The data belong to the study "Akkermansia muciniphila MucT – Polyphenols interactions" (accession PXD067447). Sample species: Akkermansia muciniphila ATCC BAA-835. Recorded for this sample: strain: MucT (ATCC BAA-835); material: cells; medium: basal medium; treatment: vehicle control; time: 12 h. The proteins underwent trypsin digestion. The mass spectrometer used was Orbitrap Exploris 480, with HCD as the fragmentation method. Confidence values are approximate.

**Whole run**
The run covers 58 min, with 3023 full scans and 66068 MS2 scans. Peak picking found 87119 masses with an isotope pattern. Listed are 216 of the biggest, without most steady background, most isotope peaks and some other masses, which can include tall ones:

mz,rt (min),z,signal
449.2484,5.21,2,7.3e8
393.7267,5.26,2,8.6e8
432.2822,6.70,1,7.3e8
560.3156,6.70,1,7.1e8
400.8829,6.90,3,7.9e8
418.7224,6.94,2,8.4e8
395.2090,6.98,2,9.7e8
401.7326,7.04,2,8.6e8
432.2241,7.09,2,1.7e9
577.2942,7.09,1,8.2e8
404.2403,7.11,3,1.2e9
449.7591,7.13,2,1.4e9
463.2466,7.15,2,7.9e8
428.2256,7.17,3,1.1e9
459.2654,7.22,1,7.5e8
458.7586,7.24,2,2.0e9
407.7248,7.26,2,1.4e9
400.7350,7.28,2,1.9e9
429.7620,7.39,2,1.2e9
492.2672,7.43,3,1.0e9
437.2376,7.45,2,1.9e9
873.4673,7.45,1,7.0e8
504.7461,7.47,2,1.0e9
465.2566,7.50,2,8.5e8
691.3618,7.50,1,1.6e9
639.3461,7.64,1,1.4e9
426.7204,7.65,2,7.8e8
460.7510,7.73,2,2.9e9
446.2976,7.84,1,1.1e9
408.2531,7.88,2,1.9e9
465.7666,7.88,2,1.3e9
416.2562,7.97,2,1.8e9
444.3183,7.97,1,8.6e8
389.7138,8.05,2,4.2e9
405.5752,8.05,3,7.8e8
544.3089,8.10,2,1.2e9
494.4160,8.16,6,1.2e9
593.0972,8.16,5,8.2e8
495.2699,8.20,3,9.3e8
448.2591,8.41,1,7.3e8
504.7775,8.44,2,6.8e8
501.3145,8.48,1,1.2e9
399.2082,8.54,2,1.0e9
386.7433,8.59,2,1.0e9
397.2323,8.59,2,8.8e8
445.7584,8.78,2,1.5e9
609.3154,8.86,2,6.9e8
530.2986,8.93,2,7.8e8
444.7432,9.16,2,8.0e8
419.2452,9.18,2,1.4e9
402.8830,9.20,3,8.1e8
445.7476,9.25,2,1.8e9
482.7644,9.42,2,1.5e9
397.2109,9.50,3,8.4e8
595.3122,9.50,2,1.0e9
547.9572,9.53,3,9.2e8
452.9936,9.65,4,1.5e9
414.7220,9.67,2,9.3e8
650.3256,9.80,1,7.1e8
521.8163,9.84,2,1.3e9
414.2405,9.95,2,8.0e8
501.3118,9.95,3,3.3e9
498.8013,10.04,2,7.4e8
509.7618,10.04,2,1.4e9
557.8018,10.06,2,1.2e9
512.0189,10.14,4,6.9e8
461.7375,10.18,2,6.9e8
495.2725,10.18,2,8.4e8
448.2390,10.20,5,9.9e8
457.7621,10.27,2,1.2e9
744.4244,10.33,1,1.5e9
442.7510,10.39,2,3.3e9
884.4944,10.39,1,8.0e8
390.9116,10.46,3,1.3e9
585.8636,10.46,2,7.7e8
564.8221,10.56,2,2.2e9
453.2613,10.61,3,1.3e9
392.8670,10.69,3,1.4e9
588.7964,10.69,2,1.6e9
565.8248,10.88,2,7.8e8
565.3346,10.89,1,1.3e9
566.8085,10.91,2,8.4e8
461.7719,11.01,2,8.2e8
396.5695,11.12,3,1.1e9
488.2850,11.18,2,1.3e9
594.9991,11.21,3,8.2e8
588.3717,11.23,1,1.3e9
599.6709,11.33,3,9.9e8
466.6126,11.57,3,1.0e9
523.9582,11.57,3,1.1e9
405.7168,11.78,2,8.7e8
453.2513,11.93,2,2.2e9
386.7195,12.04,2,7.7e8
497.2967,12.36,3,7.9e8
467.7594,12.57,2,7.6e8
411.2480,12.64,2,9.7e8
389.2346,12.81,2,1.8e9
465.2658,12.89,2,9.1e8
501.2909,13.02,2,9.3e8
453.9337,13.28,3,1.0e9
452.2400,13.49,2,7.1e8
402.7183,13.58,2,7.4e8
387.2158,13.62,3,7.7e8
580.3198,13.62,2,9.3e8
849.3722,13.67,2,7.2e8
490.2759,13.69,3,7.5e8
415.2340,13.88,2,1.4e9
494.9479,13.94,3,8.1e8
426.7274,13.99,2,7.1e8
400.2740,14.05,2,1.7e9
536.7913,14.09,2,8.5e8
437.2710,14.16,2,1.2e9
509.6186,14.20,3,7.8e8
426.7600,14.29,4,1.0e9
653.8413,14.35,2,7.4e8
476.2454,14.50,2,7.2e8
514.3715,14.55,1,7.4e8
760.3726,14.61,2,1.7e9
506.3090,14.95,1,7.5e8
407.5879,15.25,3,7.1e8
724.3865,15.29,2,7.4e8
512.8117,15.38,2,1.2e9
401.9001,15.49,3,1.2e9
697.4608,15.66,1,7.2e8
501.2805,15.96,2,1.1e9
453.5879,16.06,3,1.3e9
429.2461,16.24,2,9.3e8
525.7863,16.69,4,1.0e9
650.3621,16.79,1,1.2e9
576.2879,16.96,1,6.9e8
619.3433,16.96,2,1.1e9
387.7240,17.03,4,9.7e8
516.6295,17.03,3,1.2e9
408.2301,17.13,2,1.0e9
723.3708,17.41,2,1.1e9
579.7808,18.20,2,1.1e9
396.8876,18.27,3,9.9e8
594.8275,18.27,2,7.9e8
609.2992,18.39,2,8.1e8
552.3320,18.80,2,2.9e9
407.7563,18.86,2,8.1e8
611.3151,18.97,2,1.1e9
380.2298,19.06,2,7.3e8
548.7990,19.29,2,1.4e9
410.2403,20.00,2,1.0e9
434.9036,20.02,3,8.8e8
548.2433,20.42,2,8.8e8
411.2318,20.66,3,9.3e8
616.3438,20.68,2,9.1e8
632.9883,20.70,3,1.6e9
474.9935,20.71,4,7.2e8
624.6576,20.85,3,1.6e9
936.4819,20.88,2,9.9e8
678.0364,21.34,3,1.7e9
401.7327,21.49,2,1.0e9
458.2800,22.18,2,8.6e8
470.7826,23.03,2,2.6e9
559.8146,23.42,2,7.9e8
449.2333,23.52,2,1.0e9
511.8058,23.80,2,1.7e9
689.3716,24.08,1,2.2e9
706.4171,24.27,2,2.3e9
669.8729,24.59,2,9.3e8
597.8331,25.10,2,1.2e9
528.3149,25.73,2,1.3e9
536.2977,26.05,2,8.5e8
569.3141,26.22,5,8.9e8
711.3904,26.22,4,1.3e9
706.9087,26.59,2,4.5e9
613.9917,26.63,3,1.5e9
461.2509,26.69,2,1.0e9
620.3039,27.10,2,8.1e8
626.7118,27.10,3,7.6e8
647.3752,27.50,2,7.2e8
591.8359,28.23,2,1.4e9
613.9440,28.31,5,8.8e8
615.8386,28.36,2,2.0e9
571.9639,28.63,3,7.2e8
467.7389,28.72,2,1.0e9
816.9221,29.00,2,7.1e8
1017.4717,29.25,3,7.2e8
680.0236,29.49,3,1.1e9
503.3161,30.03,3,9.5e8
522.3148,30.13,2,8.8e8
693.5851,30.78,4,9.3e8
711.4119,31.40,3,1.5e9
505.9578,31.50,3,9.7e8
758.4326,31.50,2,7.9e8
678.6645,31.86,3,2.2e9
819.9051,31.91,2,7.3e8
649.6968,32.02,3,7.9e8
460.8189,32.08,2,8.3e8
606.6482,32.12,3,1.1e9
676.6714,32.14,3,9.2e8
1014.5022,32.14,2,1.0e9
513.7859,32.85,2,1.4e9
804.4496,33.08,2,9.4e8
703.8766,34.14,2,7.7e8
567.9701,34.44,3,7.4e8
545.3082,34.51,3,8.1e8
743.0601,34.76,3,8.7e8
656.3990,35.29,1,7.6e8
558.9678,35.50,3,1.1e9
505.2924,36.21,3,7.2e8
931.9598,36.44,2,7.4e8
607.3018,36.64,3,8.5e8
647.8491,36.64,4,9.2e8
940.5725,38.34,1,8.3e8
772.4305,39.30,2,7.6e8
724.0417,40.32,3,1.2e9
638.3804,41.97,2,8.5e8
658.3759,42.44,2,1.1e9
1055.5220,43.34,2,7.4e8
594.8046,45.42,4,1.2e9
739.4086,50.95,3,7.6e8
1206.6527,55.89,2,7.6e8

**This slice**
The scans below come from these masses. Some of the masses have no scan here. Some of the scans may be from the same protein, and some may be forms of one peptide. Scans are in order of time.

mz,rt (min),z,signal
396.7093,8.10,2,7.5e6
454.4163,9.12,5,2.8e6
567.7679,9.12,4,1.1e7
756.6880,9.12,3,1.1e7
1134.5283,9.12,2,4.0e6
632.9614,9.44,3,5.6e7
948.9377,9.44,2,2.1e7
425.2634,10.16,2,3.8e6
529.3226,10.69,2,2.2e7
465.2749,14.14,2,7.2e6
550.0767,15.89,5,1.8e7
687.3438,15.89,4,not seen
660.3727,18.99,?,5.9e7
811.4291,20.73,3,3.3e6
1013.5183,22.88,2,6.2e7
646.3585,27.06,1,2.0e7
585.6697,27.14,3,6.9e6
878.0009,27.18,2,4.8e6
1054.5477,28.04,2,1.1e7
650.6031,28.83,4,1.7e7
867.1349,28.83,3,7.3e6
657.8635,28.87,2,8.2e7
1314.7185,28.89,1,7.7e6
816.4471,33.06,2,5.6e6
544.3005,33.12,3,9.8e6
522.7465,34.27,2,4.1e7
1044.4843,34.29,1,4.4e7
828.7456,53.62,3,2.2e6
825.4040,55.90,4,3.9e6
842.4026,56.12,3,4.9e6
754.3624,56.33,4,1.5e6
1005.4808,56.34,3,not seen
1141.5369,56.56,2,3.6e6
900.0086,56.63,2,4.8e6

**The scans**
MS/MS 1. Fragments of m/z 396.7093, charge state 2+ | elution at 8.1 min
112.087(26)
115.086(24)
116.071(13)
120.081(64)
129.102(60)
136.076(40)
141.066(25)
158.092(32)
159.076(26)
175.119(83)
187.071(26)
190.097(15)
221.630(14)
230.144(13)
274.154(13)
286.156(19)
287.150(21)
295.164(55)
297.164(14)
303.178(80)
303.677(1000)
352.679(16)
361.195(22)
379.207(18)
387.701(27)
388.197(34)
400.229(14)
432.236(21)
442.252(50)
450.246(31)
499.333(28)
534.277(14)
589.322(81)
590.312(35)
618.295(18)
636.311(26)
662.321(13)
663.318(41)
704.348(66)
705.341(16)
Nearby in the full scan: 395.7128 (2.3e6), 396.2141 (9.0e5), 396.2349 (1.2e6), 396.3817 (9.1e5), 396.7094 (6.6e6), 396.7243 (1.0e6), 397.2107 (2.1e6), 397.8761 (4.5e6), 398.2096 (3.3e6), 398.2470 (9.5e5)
Likeliest peptide: ADFRGAR (99%)
From: OmpA/MotB domain protein (Amuc_0682, B2UPY4)
Fragment matches:
303.677 → y5++
175.119 → y1+
589.322 → y5-NH3+
303.178 → y3+
704.348 → y6-NH3+
120.081 → imm F
295.164 → y5-NH3++
442.252 → y4-NH3+
388.197 → p-NH3++
158.092 → y1-NH3+
387.701 → p-H2O++
112.087 → imm R-NH3
159.076 → a2+
187.071 → b2+
361.195 → y6++
432.236 → internal-FRGA
618.295 → b6+
352.679 → y6-NH3++
221.630 → y4-NH3++
230.144 → y4++

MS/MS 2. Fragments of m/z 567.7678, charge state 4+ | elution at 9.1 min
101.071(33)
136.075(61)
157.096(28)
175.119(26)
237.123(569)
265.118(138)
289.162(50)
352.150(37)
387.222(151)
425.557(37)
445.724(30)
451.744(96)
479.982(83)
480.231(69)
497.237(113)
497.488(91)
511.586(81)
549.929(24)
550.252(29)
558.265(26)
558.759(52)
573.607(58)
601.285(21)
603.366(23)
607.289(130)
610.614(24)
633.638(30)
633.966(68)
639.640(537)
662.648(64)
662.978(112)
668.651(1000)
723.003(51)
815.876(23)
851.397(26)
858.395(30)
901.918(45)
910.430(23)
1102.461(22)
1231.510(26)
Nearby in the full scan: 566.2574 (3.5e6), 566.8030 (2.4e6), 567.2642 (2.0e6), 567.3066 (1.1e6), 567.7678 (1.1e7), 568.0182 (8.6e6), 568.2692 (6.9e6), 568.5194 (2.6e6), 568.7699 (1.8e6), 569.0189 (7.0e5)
Likeliest peptide: TYSPTADEETRDEARKENR (99%)
From: OmpA/MotB domain protein (Amuc_0682, B2UPY4)
Fragment matches:
668.651 → y17+++
237.123 → a2+
639.640 → y16+++
387.222 → y6++
265.118 → b2+
607.289 → y15+++
451.744 → y7++
479.982 → y16++++
511.586 → y12+++
480.231 → y16++++ isotope
136.075 → imm Y
573.607 → y14+++
723.003 → y18+++
289.162 → y2+
901.918 → y15-NH3++
425.557 → y10+++
352.150 → b3+
550.252 → b5+
175.119 → y1+
851.397 → y14-NH3++
549.929 → y13+++
910.430 → y15++
815.876 → y13-NH3++

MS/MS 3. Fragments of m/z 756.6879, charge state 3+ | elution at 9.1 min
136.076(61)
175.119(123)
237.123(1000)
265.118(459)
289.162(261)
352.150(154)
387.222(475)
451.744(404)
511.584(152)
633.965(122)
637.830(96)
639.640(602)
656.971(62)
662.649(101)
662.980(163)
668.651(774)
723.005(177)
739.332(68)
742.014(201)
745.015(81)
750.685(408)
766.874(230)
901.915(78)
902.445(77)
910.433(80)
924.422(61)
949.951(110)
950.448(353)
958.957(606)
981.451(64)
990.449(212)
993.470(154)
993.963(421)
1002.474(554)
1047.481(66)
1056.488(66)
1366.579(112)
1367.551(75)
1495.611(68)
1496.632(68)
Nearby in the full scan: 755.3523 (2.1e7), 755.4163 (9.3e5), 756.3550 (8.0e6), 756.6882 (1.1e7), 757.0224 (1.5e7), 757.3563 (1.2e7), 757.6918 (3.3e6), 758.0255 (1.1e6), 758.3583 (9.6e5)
Same neutral mass as scan 2, at another charge and at about the same time. Recurring here: that scan's y1+, y2+, y6++, y7++, y15++, y16+++, y17+++ and y18+++.
Likeliest peptide: TYSPTADEETRDEARKENR (99%)
From: OmpA/MotB domain protein (Amuc_0682, B2UPY4)
Fragment matches:
237.123 → a2+
668.651 → y17+++
958.957 → y16++
639.640 → y16+++
1002.474 → y17++
387.222 → y6++
265.118 → b2+
993.963 → y17-NH3++
750.685 → p-H2O+++
451.744 → y7++
950.448 → y16-NH3++
289.162 → y2+
766.874 → y12++
990.449 → b17++
723.005 → y18+++
352.150 → b3+
993.470 → y17-H2O++
175.119 → y1+
1366.579 → b12+
949.951 → y16-H2O++
637.830 → y10++
910.433 → y15++
901.915 → y15-NH3++
1495.611 → b13+
1047.481 → b18++
981.451 → b17-H2O++
136.076 → imm Y

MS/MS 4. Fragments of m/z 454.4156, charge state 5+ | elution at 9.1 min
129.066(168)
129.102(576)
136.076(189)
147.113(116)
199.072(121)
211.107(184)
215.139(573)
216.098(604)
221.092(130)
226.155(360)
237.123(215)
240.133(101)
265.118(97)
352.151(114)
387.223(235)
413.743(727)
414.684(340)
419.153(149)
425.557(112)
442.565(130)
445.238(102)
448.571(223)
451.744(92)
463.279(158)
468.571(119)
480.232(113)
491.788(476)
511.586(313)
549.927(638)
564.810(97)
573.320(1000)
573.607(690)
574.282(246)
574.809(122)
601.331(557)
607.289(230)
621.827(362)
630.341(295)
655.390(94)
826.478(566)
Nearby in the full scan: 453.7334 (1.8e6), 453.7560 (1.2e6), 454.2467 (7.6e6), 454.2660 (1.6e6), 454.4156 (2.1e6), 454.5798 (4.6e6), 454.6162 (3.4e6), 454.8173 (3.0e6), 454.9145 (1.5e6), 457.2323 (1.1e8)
Same neutral mass as scan 3, at another charge and at about the same time. The peaks in common include scan 3's b2+, b3+, y6++ and y7++.
Likeliest peptide: TYSPTADEETRDEARKENR (99%)
From: OmpA/MotB domain protein (Amuc_0682, B2UPY4)
Fragment matches:
573.607 → y14+++
549.927 → y13+++
511.586 → y12+++
387.223 → y6++
607.289 → y15+++
237.123 → a2+
136.076 → imm Y
468.571 → y11+++
352.151 → b3+
425.557 → y10+++
265.118 → b2+
451.744 → y7++

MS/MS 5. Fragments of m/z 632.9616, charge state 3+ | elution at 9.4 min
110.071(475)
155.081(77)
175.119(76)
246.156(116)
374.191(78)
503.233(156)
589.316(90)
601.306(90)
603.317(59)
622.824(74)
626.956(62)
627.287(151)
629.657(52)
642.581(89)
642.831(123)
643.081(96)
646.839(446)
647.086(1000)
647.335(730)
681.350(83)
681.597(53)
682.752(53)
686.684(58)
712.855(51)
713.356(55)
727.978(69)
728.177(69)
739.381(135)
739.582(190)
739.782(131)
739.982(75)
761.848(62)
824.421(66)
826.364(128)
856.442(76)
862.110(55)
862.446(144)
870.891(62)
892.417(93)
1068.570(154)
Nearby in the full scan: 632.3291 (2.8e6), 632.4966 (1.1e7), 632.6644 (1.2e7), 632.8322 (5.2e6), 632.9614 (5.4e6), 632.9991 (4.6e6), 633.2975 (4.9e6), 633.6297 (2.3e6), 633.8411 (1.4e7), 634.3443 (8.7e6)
Likeliest peptide: RTYSPTADEETRDEAR (90%)
From: OmpA/MotB domain protein (Amuc_0682, B2UPY4)
Fragment matches:
503.233 → y8++
627.287 → p-NH3+++
826.364 → b14++
246.156 → y2+
892.417 → b8+
374.191 → y6++
175.119 → y1+
870.891 → y15++
761.848 → b13++
626.956 → p-H2O+++

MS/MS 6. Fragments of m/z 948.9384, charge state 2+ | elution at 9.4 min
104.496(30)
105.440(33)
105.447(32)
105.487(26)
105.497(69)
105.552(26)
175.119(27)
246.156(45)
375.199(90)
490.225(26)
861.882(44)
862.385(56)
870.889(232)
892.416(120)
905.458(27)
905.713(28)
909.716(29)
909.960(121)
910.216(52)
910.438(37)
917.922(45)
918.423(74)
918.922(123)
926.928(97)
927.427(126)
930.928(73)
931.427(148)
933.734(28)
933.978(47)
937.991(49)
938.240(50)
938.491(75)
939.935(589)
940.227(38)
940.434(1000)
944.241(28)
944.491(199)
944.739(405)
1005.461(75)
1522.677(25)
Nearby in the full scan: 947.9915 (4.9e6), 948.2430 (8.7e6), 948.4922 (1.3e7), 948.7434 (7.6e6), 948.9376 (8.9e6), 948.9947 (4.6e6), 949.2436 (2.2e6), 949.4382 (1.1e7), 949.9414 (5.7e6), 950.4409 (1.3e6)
Same neutral mass as scan 5, at another charge and at about the same time. The peaks in common include that scan's b8+, y1+, y2+ and y15++.
Likeliest peptide: RTYSPTADEETRDEAR (90%)
From: OmpA/MotB domain protein (Amuc_0682, B2UPY4)
Fragment matches:
940.434 → p-H2O++ isotope
939.935 → p-H2O++
870.889 → y15++
892.416 → b8+
375.199 → y3+
1005.461 → y8+
862.385 → b15++ isotope
246.156 → y2+
861.882 → b15++
175.119 → y1+
490.225 → y4+
1522.677 → b13+

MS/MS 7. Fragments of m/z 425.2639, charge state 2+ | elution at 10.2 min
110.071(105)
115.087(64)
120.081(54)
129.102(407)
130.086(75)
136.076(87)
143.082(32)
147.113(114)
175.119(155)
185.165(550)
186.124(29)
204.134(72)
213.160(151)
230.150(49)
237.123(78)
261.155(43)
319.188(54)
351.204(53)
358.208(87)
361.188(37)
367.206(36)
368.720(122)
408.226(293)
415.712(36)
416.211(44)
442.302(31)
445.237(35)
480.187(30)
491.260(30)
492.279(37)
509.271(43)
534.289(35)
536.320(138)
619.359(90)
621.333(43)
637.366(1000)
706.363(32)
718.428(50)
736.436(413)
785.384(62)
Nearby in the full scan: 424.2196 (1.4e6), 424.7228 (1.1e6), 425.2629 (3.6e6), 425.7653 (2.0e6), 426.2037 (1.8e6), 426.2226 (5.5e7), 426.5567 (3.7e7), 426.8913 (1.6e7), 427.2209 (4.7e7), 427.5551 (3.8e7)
Likeliest peptide: IVTKGFGK (99%)
From: OmpA/MotB domain protein (Amuc_0682, B2UPY4)
Fragment matches:
637.366 → y6+
185.165 → a2+
736.436 → y7+
129.102 → y1-H2O+
408.226 → y4+
213.160 → b2+
536.320 → y5+
368.720 → y7++
147.113 → y1+
619.359 → y6-H2O+
130.086 → y1-NH3+
204.134 → y2+
319.188 → y6++
120.081 → imm F
351.204 → y3+
718.428 → y7-H2O+
230.150 → internal-TK
442.302 → b4+
186.124 → y2-H2O+
Another precursor seems to contribute: TYKVPENSPGGK (3+, m/z 426.22): y3+ 261.155, y4+ 358.208, b4+ 492.279, y8+ 785.384

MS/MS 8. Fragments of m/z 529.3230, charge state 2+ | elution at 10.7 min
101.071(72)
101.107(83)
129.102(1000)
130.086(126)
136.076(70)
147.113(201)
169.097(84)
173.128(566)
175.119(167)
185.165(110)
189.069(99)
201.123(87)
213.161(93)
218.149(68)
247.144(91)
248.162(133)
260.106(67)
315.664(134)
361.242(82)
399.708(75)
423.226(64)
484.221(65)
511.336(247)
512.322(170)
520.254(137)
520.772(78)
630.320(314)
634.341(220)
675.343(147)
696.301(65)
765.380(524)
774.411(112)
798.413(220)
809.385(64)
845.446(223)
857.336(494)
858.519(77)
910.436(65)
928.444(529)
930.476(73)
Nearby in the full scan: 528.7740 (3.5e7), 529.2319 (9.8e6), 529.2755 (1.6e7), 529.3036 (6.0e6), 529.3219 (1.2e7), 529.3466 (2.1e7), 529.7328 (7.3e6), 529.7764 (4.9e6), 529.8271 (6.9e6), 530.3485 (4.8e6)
Likeliest peptide: KAGNVGLTVAK (90%)
From: OmpA/MotB domain protein (Amuc_0682, B2UPY4)
Fragment matches:
129.102 → y1-H2O+
147.113 → y1+
130.086 → y1-NH3+
201.123 → y2-NH3+
101.107 → a1+
858.519 → y9+
218.149 → y2+
Another precursor seems to contribute: KYMGSELTK (2+, m/z 528.77): y2+ 248.162, y3+ 361.242, y6+ 634.341, b6+ 696.301, y7+ 765.380, b7+ 809.385, b8+ 910.436, y8+ 928.444

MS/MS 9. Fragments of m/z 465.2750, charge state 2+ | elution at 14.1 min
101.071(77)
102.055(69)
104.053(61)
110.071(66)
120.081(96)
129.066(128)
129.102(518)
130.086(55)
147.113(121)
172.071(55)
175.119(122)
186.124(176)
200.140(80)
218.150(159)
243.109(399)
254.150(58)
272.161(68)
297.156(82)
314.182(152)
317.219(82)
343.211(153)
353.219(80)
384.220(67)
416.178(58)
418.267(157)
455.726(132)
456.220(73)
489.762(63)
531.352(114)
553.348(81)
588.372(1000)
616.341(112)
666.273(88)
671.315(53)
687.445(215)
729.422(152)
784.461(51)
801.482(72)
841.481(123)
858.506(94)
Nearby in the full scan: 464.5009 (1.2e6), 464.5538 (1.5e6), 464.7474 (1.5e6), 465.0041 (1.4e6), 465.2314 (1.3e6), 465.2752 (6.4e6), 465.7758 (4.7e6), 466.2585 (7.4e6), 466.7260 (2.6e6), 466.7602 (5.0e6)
Compared with scan 8, the neutral mass is about 128.10 Da lighter. The peaks in common include scan 8's y1+, y2+ and y9+.
Likeliest peptide: AGNVGLTVAK (99%)
From: OmpA/MotB domain protein (Amuc_0682, B2UPY4)
Fragment matches:
588.372 → y6+
129.102 → y1-H2O+
243.109 → b3+
687.445 → y7+
218.150 → y2+
418.267 → y4+
129.066 → b2+
841.481 → y9-NH3+
147.113 → y1+
531.352 → y5+
858.506 → y9+
317.219 → y3+
200.140 → y2-H2O+
101.071 → a2+
801.482 → y8+
272.161 → internal-GLT
254.150 → internal-GLT-H2O
130.086 → y1-NH3+
172.071 → internal-GN
784.461 → y8-NH3+

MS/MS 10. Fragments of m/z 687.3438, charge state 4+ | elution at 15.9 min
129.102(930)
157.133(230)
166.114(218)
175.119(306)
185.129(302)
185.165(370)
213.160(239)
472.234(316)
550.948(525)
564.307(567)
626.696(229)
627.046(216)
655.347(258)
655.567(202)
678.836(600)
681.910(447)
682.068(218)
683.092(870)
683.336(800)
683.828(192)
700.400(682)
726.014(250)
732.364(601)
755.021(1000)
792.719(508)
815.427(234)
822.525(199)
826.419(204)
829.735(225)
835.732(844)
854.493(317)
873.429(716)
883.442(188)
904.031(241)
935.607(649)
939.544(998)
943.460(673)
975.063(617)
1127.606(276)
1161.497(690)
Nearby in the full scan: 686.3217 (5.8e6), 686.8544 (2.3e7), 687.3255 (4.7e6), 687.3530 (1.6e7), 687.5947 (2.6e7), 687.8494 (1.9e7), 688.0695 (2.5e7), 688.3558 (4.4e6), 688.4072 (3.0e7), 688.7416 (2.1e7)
Likeliest peptide: KLEISGHTDDVGSERYNQGLSERR (90%)
From: OmpA/MotB domain protein (Amuc_0682, B2UPY4)
Fragment matches:
755.021 → y20+++
683.092 → p-NH3++++
835.732 → y22+++
873.429 → y23+++
550.948 → y14+++
792.719 → y21+++
175.119 → y1+
726.014 → y19+++
166.114 → y2++
627.046 → y22++++
883.442 → y15++
Another precursor seems to contribute: LAAVTRPLLPSKDPAQEKK (3+, m/z 688.07): b2+ 185.129, y6+ 700.400, y7+ 815.427, b8+ 822.525, b9+ 935.607, y10+ 1127.606

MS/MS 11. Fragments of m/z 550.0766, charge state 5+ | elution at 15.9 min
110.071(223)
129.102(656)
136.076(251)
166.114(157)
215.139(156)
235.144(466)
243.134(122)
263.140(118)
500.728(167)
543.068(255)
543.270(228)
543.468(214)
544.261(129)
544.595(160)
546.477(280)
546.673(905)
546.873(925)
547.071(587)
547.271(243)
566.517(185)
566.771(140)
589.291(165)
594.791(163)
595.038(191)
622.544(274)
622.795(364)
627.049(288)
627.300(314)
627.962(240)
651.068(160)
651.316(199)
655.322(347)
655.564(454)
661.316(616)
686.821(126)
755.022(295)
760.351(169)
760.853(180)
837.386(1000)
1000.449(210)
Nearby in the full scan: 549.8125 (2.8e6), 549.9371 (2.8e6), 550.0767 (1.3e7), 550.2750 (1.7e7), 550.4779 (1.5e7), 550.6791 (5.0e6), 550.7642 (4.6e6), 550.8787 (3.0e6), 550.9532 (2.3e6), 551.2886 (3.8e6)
Likeliest peptide: KLEISGHTDDVGSERYNQGLSERR (60%)
From: OmpA/MotB domain protein (Amuc_0682, B2UPY4), if the peptide is right
Fragment matches:
546.873 → p-NH3^5 isotope
546.673 → p-NH3^5
661.316 → y17+++
547.071 → p-NH3^5 2nd isotope
755.022 → y20+++
546.477 → p-H2O^5
136.076 → imm Y
547.271 → p-NH3^5 3rd isotope
110.071 → imm H
589.291 → y15+++
166.114 → y2++

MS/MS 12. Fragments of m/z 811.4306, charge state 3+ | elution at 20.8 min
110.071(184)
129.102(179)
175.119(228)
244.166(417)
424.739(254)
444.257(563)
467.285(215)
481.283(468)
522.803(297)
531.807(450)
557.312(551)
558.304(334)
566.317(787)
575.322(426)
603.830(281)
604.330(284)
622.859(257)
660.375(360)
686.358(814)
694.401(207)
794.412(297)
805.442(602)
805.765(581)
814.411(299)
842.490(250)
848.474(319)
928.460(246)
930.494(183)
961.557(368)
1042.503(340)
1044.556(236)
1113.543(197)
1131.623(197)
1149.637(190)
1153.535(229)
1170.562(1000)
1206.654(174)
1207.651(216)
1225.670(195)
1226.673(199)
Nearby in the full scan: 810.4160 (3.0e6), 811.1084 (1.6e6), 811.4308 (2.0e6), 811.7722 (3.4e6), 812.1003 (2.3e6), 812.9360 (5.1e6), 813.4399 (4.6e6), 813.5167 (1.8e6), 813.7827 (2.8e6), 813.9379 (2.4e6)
Likeliest peptide: HVRLSTPGITSIGANNQGANPTAR (45%); alternatively HIRLSSPGITSIGANNQGANPTAR (45%)
More than one peptide fits the precursor and some of the fragments.
Fragment matches (first sequence):
1170.562 → y12+
686.358 → y7+
566.317 → b11-H2O++
444.257 → y4+
481.283 → b9++
531.807 → b10++
575.322 → b11++
961.557 → b9+
660.375 → b13++
1042.503 → y10+
558.304 → y5+
848.474 → b8+
814.411 → y8+
522.803 → b10-H2O++
622.859 → b12-H2O++
424.739 → b8++
928.460 → y9+
1153.535 → y12-NH3+
175.119 → y1+
694.401 → b6+
1113.543 → y11+
1131.623 → b11-H2O+
1149.637 → b11+
110.071 → imm H

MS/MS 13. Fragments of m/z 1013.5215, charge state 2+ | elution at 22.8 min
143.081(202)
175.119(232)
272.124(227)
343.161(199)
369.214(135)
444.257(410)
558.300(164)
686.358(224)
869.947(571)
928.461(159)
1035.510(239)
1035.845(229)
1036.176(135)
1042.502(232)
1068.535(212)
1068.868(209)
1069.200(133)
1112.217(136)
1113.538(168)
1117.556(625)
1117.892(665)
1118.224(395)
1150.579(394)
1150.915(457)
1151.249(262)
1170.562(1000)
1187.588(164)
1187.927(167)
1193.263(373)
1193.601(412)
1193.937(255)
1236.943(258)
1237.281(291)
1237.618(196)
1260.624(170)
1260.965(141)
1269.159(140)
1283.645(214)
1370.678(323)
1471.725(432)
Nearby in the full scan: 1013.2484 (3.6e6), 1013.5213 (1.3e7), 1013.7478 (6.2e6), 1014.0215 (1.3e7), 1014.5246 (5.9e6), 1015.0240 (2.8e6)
Likeliest peptide: LSSPGITSIGANNQGANPTAR (99%)
From: OmpA/MotB domain protein (Amuc_0682, B2UPY4)
Fragment matches:
1170.562 → y12+
869.947 → y18++
1471.725 → y15+
444.257 → y4+
1370.678 → y14+
175.119 → y1+
1042.502 → y10+
272.124 → internal-SSP
686.358 → y7+
1283.645 → y13+
1113.538 → y11+
558.300 → y5+
928.461 → y9+
369.214 → internal-PGIT

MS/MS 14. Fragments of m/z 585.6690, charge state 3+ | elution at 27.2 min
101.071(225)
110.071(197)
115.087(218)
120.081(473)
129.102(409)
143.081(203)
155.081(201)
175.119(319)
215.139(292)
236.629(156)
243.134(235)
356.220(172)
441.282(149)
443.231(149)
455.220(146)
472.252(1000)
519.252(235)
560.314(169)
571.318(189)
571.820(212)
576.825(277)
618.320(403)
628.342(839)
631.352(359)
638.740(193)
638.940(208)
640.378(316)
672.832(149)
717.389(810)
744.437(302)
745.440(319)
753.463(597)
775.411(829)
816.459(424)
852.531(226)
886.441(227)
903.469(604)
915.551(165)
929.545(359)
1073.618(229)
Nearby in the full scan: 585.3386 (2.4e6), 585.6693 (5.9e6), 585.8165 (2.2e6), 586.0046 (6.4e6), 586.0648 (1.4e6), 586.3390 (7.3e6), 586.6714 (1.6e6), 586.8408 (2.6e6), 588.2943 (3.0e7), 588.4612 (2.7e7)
Likeliest peptide: AAAVKAQLVQFGVPAER (99%)
From: OmpA/MotB domain protein (Amuc_0682, B2UPY4)
Fragment matches:
472.252 → y4+
628.342 → y6+
775.411 → y7+
903.469 → y8+
753.463 → b8+
120.081 → imm F
175.119 → y1+
640.378 → b7+
886.441 → y8-NH3+
852.531 → b9+
101.071 → imm Q
115.087 → a2+
143.081 → b2+
571.318 → y5+
236.629 → y4++
441.282 → b5+
443.231 → y8-H2O++
Another precursor seems to contribute: EILVVVSEGAR (2+, m/z 586.34): b2+ 243.134, b3+ 356.220, y5+ 519.252, y6+ 618.320, y7+ 717.389, y8+ 816.459, y9+ 929.545

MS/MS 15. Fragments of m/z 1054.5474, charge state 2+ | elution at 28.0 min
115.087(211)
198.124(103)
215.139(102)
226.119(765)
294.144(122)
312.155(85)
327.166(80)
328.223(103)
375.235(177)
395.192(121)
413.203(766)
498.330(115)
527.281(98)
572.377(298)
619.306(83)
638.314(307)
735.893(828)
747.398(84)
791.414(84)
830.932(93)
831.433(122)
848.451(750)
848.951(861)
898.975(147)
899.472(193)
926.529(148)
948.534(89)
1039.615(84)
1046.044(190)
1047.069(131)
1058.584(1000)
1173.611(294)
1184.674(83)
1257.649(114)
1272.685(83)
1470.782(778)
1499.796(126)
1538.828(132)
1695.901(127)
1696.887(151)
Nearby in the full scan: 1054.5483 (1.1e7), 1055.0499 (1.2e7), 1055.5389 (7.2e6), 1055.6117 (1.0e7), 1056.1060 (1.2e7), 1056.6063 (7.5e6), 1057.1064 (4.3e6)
Likeliest peptide: (-17.03)-QTVTPQPTVDPLTKEDISR (99%)
From: OmpA/MotB domain protein (Amuc_0682, B2UPY4)
Fragment matches:
1058.584 → y9+
735.893 → y13++
1470.782 → y13+
413.203 → b4+
226.119 → internal-PQ
848.451 → y7+
638.314 → b6+
1173.611 → y10+
899.472 → y16++ isotope
375.235 → y3+
898.975 → y16++
1695.901 → y15+
294.144 → b3-H2O+
395.192 → b4-H2O+
198.124 → internal-PQ-CO
215.139 → internal-LT
312.155 → b3+
747.398 → y6+
791.414 → y14-NH3++
619.306 → y5+
1272.685 → y11+
327.166 → internal-TPQ

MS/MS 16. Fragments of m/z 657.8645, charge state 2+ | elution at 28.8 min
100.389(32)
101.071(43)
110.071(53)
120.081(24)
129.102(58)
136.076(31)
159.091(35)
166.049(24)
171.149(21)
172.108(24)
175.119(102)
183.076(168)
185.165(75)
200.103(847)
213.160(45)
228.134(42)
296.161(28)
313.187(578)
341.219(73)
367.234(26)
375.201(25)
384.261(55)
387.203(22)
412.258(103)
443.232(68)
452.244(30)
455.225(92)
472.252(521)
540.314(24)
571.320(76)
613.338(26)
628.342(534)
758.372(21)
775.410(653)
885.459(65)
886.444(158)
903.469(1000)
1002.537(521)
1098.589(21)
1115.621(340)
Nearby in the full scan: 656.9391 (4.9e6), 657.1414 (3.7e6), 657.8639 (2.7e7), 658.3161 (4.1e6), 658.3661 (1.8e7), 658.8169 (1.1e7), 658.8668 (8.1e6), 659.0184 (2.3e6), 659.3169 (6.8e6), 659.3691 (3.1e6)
Relative to scan 14, this peptide measures about 440.27 Da lighter. Shared peaks include scan 14's y1+, y4+, y5+, y6+, y7+ and y8+. Shifted by that mass: scan 14's b7+ to 200.103 (b2+ here), b8+ to 313.187 (b3+ here), b9+ to 412.258 (b4+ here).
Likeliest peptide: AQLVQFGVPAER (99%)
From: OmpA/MotB domain protein (Amuc_0682, B2UPY4)
Fragment matches:
903.469 → y8+
200.103 → b2+
775.410 → y7+
313.187 → b3+
628.342 → y6+
472.252 → y4+
1002.537 → y9+
1115.621 → y10+
183.076 → b2-NH3+
886.444 → y8-NH3+
412.258 → b4+
175.119 → y1+
455.225 → y4-NH3+
571.320 → y5+
185.165 → internal-LV-CO
341.219 → internal-QLV
443.232 → y8-H2O++
885.459 → y8-H2O+
384.261 → a4+
213.160 → internal-LV
101.071 → imm Q
228.134 → internal-VQ
296.161 → b3-NH3+
613.338 → y11-H2O++
375.201 → y3+
540.314 → b5+
172.108 → a2+
120.081 → imm F
1098.589 → y10-NH3+

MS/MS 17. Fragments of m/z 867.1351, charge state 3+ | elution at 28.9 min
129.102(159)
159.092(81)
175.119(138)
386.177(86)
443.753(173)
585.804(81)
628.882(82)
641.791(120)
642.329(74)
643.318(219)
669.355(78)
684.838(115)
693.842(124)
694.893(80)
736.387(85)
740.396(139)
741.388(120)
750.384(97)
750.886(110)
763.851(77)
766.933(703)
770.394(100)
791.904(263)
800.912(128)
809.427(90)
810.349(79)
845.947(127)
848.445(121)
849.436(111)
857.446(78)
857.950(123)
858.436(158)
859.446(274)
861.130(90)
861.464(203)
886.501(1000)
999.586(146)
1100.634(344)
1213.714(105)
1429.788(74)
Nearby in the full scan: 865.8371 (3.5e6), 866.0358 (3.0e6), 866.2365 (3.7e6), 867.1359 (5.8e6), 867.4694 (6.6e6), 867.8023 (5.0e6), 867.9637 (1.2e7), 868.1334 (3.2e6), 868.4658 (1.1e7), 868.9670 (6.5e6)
Likeliest peptide: RNDKQQWTLDTLTLPSKQDLAK (90%)
From: OmpA/MotB domain protein (Amuc_0682, B2UPY4)
Fragment matches:
886.501 → y8+
1100.634 → y10+
791.904 → b13-H2O++
643.318 → b10++
861.464 → p-NH3+++
443.753 → y8++
129.102 → y1-H2O+
999.586 → y9+
800.912 → b13++
693.842 → b11++
857.950 → b14++ isotope
848.445 → b14-H2O++
741.388 → b12-H2O++
684.838 → b11-H2O++
750.886 → b12++ isotope
1213.714 → y11+
770.394 → b6+
750.384 → b12++
861.130 → p-H2O+++
386.177 → b3+
585.804 → b9++
159.092 → imm W
669.355 → internal-PSKQDL
857.446 → b14++
642.329 → b5+
1429.788 → y13+

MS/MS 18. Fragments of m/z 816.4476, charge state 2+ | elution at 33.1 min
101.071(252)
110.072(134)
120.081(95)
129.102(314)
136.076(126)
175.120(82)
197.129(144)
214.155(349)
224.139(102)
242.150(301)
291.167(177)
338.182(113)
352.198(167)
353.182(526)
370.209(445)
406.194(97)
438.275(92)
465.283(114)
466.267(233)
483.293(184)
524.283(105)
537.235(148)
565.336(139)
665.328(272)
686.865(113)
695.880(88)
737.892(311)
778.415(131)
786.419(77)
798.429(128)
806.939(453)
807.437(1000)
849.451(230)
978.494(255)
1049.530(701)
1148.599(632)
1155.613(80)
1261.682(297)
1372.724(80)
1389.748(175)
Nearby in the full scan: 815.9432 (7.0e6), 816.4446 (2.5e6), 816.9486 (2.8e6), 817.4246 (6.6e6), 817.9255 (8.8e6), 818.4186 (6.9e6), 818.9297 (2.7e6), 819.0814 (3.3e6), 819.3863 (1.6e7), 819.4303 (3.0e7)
Likeliest peptide: QLQIVAEAIKMDSGK isolated at M+1 (99%)
From: OmpA/MotB domain protein (Amuc_0682, B2UPY4)
Fragment matches:
807.437 → p-NH3++
1049.530 → y10+
1148.599 → y11+
353.182 → b3-NH3+
806.939 → p-H2O++
370.209 → b3+
214.155 → a2+
129.102 → y1-H2O+
242.150 → b2+
1261.682 → y12+
665.328 → y6+
978.494 → y9+
101.071 → a1+
466.267 → b4-NH3+
849.451 → y8+
483.293 → b4+
291.167 → y3+
1389.748 → y13+
352.198 → b3-H2O+
537.235 → y5+
565.336 → b5-NH3+
778.415 → y7+
465.283 → b4-H2O+
686.865 → y13-NH3++
224.139 → b2-H2O+
406.194 → y4+
1372.724 → y13-NH3+

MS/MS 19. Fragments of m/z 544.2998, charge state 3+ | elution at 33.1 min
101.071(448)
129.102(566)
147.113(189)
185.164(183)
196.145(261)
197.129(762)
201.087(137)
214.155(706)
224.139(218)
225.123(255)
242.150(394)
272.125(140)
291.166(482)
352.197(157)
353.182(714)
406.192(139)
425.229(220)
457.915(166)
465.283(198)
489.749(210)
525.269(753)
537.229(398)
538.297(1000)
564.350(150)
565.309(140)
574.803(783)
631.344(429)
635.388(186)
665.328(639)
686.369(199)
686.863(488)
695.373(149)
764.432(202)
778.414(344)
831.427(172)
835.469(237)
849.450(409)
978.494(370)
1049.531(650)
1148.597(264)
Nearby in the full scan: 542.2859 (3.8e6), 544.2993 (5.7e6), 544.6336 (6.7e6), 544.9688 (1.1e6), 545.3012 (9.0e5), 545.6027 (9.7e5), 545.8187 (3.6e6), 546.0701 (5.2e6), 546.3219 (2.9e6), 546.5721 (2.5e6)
Likeliest peptide: QLQIVAEAIKMDSGK (99%)
From: OmpA/MotB domain protein (Amuc_0682, B2UPY4)
Fragment matches:
538.297 → p-H2O+++
574.803 → y11++
525.269 → y10++
353.182 → b3-NH3+
214.155 → a2+
1049.531 → y10+
665.328 → y6+
129.102 → y1-H2O+
686.863 → y13-NH3++
291.166 → y3+
101.071 → a1+
631.344 → y12++
849.450 → y8+
537.229 → y5+
242.150 → b2+
978.494 → y9+
778.414 → y7+
1148.597 → y11+
225.123 → b2-NH3+
835.469 → b8-H2O+
425.229 → y8++
224.139 → b2-H2O+
489.749 → y9++
764.432 → b7-H2O+
686.369 → y13-H2O++
465.283 → b4-H2O+
147.113 → y1+
635.388 → b6-H2O+
352.197 → b3-H2O+
564.350 → b5-H2O+
695.373 → y13++
272.125 → internal-AEA
406.192 → y4+
201.087 → internal-AE

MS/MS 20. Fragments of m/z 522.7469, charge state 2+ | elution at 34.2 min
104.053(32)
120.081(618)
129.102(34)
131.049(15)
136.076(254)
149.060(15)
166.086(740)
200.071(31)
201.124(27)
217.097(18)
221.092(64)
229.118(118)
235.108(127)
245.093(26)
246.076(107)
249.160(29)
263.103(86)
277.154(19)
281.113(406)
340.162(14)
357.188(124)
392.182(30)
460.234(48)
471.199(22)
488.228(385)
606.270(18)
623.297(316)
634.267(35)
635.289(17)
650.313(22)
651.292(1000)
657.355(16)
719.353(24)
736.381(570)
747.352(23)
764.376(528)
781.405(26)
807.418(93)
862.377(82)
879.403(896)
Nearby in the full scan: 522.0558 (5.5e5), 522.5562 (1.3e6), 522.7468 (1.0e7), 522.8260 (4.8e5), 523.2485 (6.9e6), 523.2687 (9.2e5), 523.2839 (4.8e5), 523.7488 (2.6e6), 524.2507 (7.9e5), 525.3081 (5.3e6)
Likeliest peptide: RAEMYLDF (99%)
From: OmpA/MotB domain protein (Amuc_0682, B2UPY4)
Fragment matches:
651.292 → b5+
879.403 → b7+
166.086 → y1+
120.081 → imm F
736.381 → a6+
764.376 → b6+
281.113 → y2+
488.228 → b4+
623.297 → a5+
136.076 → imm Y
357.188 → b3+
229.118 → internal-LD
263.103 → y2-H2O+
862.377 → b7-NH3+
460.234 → a4+
634.267 → b5-NH3+
104.053 → imm M
392.182 → internal-YLD
249.160 → internal-YL-CO
201.124 → internal-LD-CO
747.352 → b6-NH3+
471.199 → b4-NH3+
277.154 → internal-YL
340.162 → b3-NH3+

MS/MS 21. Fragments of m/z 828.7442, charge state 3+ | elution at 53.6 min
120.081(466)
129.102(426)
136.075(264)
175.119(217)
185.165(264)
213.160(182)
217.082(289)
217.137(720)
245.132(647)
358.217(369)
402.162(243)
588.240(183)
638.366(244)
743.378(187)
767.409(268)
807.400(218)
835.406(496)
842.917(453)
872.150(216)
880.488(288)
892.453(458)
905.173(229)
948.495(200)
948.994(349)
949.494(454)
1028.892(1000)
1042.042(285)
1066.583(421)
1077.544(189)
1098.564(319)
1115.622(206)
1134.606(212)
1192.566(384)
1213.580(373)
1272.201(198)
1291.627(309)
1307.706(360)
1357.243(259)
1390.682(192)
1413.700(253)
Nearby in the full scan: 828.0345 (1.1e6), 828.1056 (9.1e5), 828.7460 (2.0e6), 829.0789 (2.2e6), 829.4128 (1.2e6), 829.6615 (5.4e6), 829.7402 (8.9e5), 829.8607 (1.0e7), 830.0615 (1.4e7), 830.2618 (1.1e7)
Likeliest peptide: TDGQWLVAEASLDSMLEAYTKR (99%)
From: OmpA/MotB domain protein (Amuc_0682, B2UPY4)
Fragment matches:
892.453 → y16++
949.494 → y17++ isotope
842.917 → y15++
1213.580 → y10+
948.994 → y17++
1098.564 → y9+
217.082 → b2+
880.488 → y7+
1042.042 → y18++
767.409 → y6+
136.075 → imm Y
1413.700 → y12+
638.366 → y5+
402.162 → b4+
807.400 → y14++
175.119 → y1+
588.240 → b5+

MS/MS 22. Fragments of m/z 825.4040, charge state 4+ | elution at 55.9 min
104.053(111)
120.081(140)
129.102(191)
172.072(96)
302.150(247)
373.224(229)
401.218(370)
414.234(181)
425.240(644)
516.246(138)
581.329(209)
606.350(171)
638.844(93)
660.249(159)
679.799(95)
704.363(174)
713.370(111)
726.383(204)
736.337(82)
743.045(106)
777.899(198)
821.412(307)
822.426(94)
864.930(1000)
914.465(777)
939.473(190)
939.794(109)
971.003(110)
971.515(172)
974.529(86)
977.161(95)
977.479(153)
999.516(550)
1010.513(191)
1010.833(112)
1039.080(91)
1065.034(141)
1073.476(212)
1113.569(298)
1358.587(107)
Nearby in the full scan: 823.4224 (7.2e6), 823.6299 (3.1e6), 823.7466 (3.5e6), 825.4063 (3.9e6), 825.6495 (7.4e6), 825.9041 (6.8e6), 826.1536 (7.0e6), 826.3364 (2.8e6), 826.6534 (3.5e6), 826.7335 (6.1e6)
Likeliest peptide: DKVAPMAMNDPMGIVSSFMDAVAKADFRGAR (90%)
From: OmpA/MotB domain protein (Amuc_0682, B2UPY4)
Fragment matches:
864.930 → y16++
914.465 → y17++
999.516 → y19++
821.412 → y15++
1113.569 → y21++
1073.476 → b10+
581.329 → y11++
777.899 → y14++
414.234 → b4+
704.363 → y13++
606.350 → y5+
660.249 → internal-PMAMND
1065.034 → y20++
120.081 → imm F
104.053 → imm M
713.370 → b7+
971.003 → y18++
1358.587 → b13+
679.799 → b13++
638.844 → y12++
974.529 → y9-NH3+
736.337 → b14++

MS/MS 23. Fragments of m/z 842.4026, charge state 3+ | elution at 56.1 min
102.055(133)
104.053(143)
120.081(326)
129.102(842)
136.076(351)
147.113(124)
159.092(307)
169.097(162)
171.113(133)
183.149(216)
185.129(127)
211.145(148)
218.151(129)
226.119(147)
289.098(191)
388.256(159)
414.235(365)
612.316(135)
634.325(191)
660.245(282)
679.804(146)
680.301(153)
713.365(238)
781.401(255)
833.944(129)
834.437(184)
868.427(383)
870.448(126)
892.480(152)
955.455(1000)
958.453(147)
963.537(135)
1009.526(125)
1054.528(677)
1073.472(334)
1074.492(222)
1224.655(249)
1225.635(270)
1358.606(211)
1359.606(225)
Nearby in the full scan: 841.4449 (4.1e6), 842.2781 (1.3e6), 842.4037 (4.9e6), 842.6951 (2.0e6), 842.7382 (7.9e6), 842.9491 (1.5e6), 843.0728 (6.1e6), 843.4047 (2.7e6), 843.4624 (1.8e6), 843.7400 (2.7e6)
Relative to scan 22, this peptide measures about 773.40 Da lighter. The peaks in common include that scan's b4+, b7+, b10+, b13+ and b13++.
Likeliest peptide: DKVAPMAMNDPMGIVSSFMDAVAK (99%)
From: OmpA/MotB domain protein (Amuc_0682, B2UPY4)
Fragment matches:
955.455 → y9+
129.102 → y1-H2O+
1054.528 → y10+
868.427 → y8+
414.235 → b4+
1073.472 → b10+
120.081 → imm F
660.245 → internal-PMAMND
781.401 → y7+
713.365 → b7+
1359.606 → b13+ isotope
1358.606 → b13+
634.325 → y6+
169.097 → internal-AP
388.256 → y4+
680.301 → b13++ isotope
958.453 → b9+
226.119 → b2-H2O+
679.804 → b13++
104.053 → imm M
171.113 → internal-VA
218.151 → y2+
147.113 → y1+

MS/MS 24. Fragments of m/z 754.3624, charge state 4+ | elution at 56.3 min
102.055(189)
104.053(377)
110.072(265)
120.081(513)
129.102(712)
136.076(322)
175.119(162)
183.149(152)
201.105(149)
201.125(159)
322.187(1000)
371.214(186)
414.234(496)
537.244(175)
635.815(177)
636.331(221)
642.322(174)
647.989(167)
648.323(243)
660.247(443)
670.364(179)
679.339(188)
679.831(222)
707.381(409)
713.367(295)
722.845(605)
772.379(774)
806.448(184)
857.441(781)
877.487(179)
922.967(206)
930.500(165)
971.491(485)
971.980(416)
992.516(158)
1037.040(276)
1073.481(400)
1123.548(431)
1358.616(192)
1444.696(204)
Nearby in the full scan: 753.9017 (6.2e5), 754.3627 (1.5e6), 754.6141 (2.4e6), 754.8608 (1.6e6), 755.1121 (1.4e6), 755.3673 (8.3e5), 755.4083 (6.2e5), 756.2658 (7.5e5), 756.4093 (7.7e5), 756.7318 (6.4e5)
Compared with scan 22, this peptide measures about 284.17 Da lighter. Shared peaks include that scan's b4+, b7+, b10+ and b13+. Moved by the same mass, divided by the ion's charge: scan 22's y5+ to 322.187 (y2+ here), y14++ to 635.815 (y11++ here), y15++ to 679.339 (y12++ here), y16++ to 722.845 (y13++ here), y17++ to 772.379 (y14++ here).
Likeliest peptide: DKVAPMAMNDPMGIVSSFMDAVAKADFR (98%)
From: OmpA/MotB domain protein (Amuc_0682, B2UPY4)
Fragment matches:
322.187 → y2+
857.441 → y16++
772.379 → y14++
722.845 → y13++
120.081 → imm F
414.234 → b4+
971.491 → y18++
660.247 → internal-PMAMND
1123.548 → y10+
707.381 → y6+
1073.481 → b10+
104.053 → imm M
713.367 → b7+
648.323 → y18+++ isotope
922.967 → y17++
1444.696 → y13+
1358.616 → b13+
679.339 → y12++
806.448 → y7+
877.487 → y8+
635.815 → y11++
537.244 → b10++
642.322 → b6+
647.989 → y18+++
175.119 → y1+
992.516 → y9+

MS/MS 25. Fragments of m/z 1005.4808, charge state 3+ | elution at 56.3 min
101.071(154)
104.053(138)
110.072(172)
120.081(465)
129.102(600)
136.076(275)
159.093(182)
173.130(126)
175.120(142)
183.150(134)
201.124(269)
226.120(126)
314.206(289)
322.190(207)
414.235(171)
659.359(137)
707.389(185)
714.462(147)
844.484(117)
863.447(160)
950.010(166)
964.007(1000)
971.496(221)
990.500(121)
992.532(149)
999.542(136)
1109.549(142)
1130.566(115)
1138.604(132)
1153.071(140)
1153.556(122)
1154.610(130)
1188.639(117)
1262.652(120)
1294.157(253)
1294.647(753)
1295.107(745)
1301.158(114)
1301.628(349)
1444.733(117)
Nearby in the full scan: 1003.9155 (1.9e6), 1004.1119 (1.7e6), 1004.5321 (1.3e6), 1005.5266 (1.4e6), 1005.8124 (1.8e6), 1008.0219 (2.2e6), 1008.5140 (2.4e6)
Same neutral mass as scan 24, at another charge and at about the same time. Recurring here: scan 24's b4+, y1+, y2+, y6+, y9+ and y18++.
Likeliest peptide: DKVAPMAMNDPMGIVSSFMDAVAKADFR (60%)
From: OmpA/MotB domain protein (Amuc_0682, B2UPY4), if the peptide is right
Fragment matches:
120.081 → imm F
971.496 → y18++
322.190 → y2+
707.389 → y6+
414.235 → b4+
992.532 → y9+
175.120 → y1+
104.053 → imm M
226.120 → b2-H2O+

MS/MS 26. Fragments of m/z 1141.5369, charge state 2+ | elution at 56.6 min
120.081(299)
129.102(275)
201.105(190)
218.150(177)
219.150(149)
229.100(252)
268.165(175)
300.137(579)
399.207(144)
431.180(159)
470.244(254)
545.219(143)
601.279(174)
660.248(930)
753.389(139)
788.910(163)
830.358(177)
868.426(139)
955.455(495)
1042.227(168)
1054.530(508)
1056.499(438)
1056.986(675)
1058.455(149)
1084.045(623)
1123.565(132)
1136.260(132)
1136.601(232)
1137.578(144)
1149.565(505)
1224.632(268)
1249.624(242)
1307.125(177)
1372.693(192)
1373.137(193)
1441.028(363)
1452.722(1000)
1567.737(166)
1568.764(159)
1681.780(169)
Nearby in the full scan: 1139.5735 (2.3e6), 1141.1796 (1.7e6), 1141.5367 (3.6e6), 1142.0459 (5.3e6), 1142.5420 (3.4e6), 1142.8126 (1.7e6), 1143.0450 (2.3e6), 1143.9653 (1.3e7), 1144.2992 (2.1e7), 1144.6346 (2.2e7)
Against scan 23, this peptide measures about 243.13 Da lighter. The peaks in common include that scan's y2+, y8+, y9+ and y10+. Shifted by that mass: that scan's b7+ to 470.244 (b5+ here), b10+ to 830.358 (b8+ here).
Likeliest peptide: VAPMAMNDPMGIVSSFMDAVAK (99%)
From: OmpA/MotB domain protein (Amuc_0682, B2UPY4)
Fragment matches:
1452.722 → y14+
660.248 → internal-PMAMND
300.137 → internal-APM
1054.530 → y10+
955.455 → y9+
1056.499 → y20++
120.081 → imm F
129.102 → y1-H2O+
1224.632 → y12+
470.244 → b5+
229.100 → internal-PM
201.105 → internal-PM-CO
218.150 → y2+
830.358 → b8+
268.165 → b3+
601.279 → b6+
1681.780 → y16+
1567.737 → y15+
431.180 → internal-PMAM
1058.455 → b10+
399.207 → b4+
545.219 → internal-PMAMN
868.426 → y8+

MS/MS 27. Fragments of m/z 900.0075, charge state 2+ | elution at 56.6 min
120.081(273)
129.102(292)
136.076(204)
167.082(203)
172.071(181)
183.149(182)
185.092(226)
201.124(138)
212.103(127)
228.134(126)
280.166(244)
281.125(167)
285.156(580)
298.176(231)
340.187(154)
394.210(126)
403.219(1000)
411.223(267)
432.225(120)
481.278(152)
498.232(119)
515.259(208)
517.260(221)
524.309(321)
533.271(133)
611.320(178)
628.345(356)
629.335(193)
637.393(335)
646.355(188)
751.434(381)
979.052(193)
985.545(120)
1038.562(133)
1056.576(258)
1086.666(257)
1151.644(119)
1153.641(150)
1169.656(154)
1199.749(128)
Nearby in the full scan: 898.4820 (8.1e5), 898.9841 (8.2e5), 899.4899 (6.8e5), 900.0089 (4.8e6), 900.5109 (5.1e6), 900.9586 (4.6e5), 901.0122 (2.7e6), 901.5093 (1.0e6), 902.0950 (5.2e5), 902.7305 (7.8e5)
Likeliest peptide: NGLFTLPELAILNPSLS (99%)
From: Aminopeptidase (Amuc_1280, B2URM0)
Fragment matches:
403.219 → y4+
285.156 → b3+
628.345 → b6-H2O+
637.393 → internal-PELAIL
524.309 → internal-PELAI
120.081 → imm F
411.223 → internal-PELA
1056.576 → b10+
280.166 → internal-PSL-H2O
298.176 → internal-PSL
185.092 → internal-PS
517.260 → y5+
515.259 → b5-H2O+
167.082 → internal-PS-H2O
629.335 → b6-NH3+
646.355 → b6+
172.071 → b2+
1169.656 → b11+
340.187 → internal-LPE
1153.641 → y11+
201.124 → y2-H2O+
533.271 → b5+
1038.562 → b10-H2O+
212.103 → internal-NP
228.134 → internal-LN
432.225 → b4+
985.545 → b9+
1151.644 → b11-H2O+

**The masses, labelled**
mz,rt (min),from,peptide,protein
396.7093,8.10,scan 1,ADFRGAR,OmpA/MotB domain protein (B2UPY4)
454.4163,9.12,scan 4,TYSPTADEETRDEARKENR,OmpA/MotB domain protein (B2UPY4)
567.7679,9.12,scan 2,TYSPTADEETRDEARKENR,OmpA/MotB domain protein (B2UPY4)
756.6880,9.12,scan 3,TYSPTADEETRDEARKENR,OmpA/MotB domain protein (B2UPY4)
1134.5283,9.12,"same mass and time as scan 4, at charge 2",TYSPTADEETRDEARKENR,OmpA/MotB domain protein (B2UPY4)
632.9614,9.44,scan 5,RTYSPTADEETRDEAR,OmpA/MotB domain protein (B2UPY4)
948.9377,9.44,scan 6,RTYSPTADEETRDEAR,OmpA/MotB domain protein (B2UPY4)
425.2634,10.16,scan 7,IVTKGFGK,OmpA/MotB domain protein (B2UPY4)
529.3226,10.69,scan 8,KAGNVGLTVAK,OmpA/MotB domain protein (B2UPY4)
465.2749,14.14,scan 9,AGNVGLTVAK,OmpA/MotB domain protein (B2UPY4)
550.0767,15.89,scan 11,KLEISGHTDDVGSERYNQGLSERR (uncertain),"OmpA/MotB domain protein (B2UPY4), if the peptide is right"
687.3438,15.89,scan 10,KLEISGHTDDVGSERYNQGLSERR,OmpA/MotB domain protein (B2UPY4)
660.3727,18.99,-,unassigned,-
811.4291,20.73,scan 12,HVRLSTPGITSIGANNQGANPTAR (only a guess),-
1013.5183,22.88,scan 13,LSSPGITSIGANNQGANPTAR,OmpA/MotB domain protein (B2UPY4)
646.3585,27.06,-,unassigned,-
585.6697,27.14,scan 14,AAAVKAQLVQFGVPAER,OmpA/MotB domain protein (B2UPY4)
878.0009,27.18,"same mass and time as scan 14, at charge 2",AAAVKAQLVQFGVPAER,OmpA/MotB domain protein (B2UPY4)
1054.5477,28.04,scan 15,(-17.03)-QTVTPQPTVDPLTKEDISR,OmpA/MotB domain protein (B2UPY4)
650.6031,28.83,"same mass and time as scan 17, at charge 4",RNDKQQWTLDTLTLPSKQDLAK,OmpA/MotB domain protein (B2UPY4)
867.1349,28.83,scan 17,RNDKQQWTLDTLTLPSKQDLAK,OmpA/MotB domain protein (B2UPY4)
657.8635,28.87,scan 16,AQLVQFGVPAER,OmpA/MotB domain protein (B2UPY4)
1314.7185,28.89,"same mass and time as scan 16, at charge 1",AQLVQFGVPAER,OmpA/MotB domain protein (B2UPY4)
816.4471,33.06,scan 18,QLQIVAEAIKMDSGK isolated at M+1,OmpA/MotB domain protein (B2UPY4)
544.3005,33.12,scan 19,QLQIVAEAIKMDSGK,OmpA/MotB domain protein (B2UPY4)
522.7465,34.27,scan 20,RAEMYLDF,OmpA/MotB domain protein (B2UPY4)
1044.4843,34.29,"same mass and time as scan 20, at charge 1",RAEMYLDF,OmpA/MotB domain protein (B2UPY4)
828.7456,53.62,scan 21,TDGQWLVAEASLDSMLEAYTKR,OmpA/MotB domain protein (B2UPY4)
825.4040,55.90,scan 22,DKVAPMAMNDPMGIVSSFMDAVAKADFRGAR,OmpA/MotB domain protein (B2UPY4)
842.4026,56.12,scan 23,DKVAPMAMNDPMGIVSSFMDAVAK,OmpA/MotB domain protein (B2UPY4)
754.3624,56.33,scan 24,DKVAPMAMNDPMGIVSSFMDAVAKADFR,OmpA/MotB domain protein (B2UPY4)
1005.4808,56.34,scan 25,DKVAPMAMNDPMGIVSSFMDAVAKADFR (uncertain),"OmpA/MotB domain protein (B2UPY4), if the peptide is right"
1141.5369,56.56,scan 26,VAPMAMNDPMGIVSSFMDAVAK,OmpA/MotB domain protein (B2UPY4)
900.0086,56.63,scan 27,NGLFTLPELAILNPSLS,Aminopeptidase (B2URM0)

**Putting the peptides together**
- Scans 1, 2, 3, 4, 5, 6, 7, 8, 9, 10, 13, 14, 15, 16, 17, 18, 19, 20, 21, 22, 23, 24 and 26: 19 peptides of OmpA/MotB domain protein (Amuc_0682, B2UPY4). These scans cover residues 49-67, 128-148, 165-217, 273-305, 344-407 and 412-439 of its 439 residues. Scans 11 and 25 may belong here too.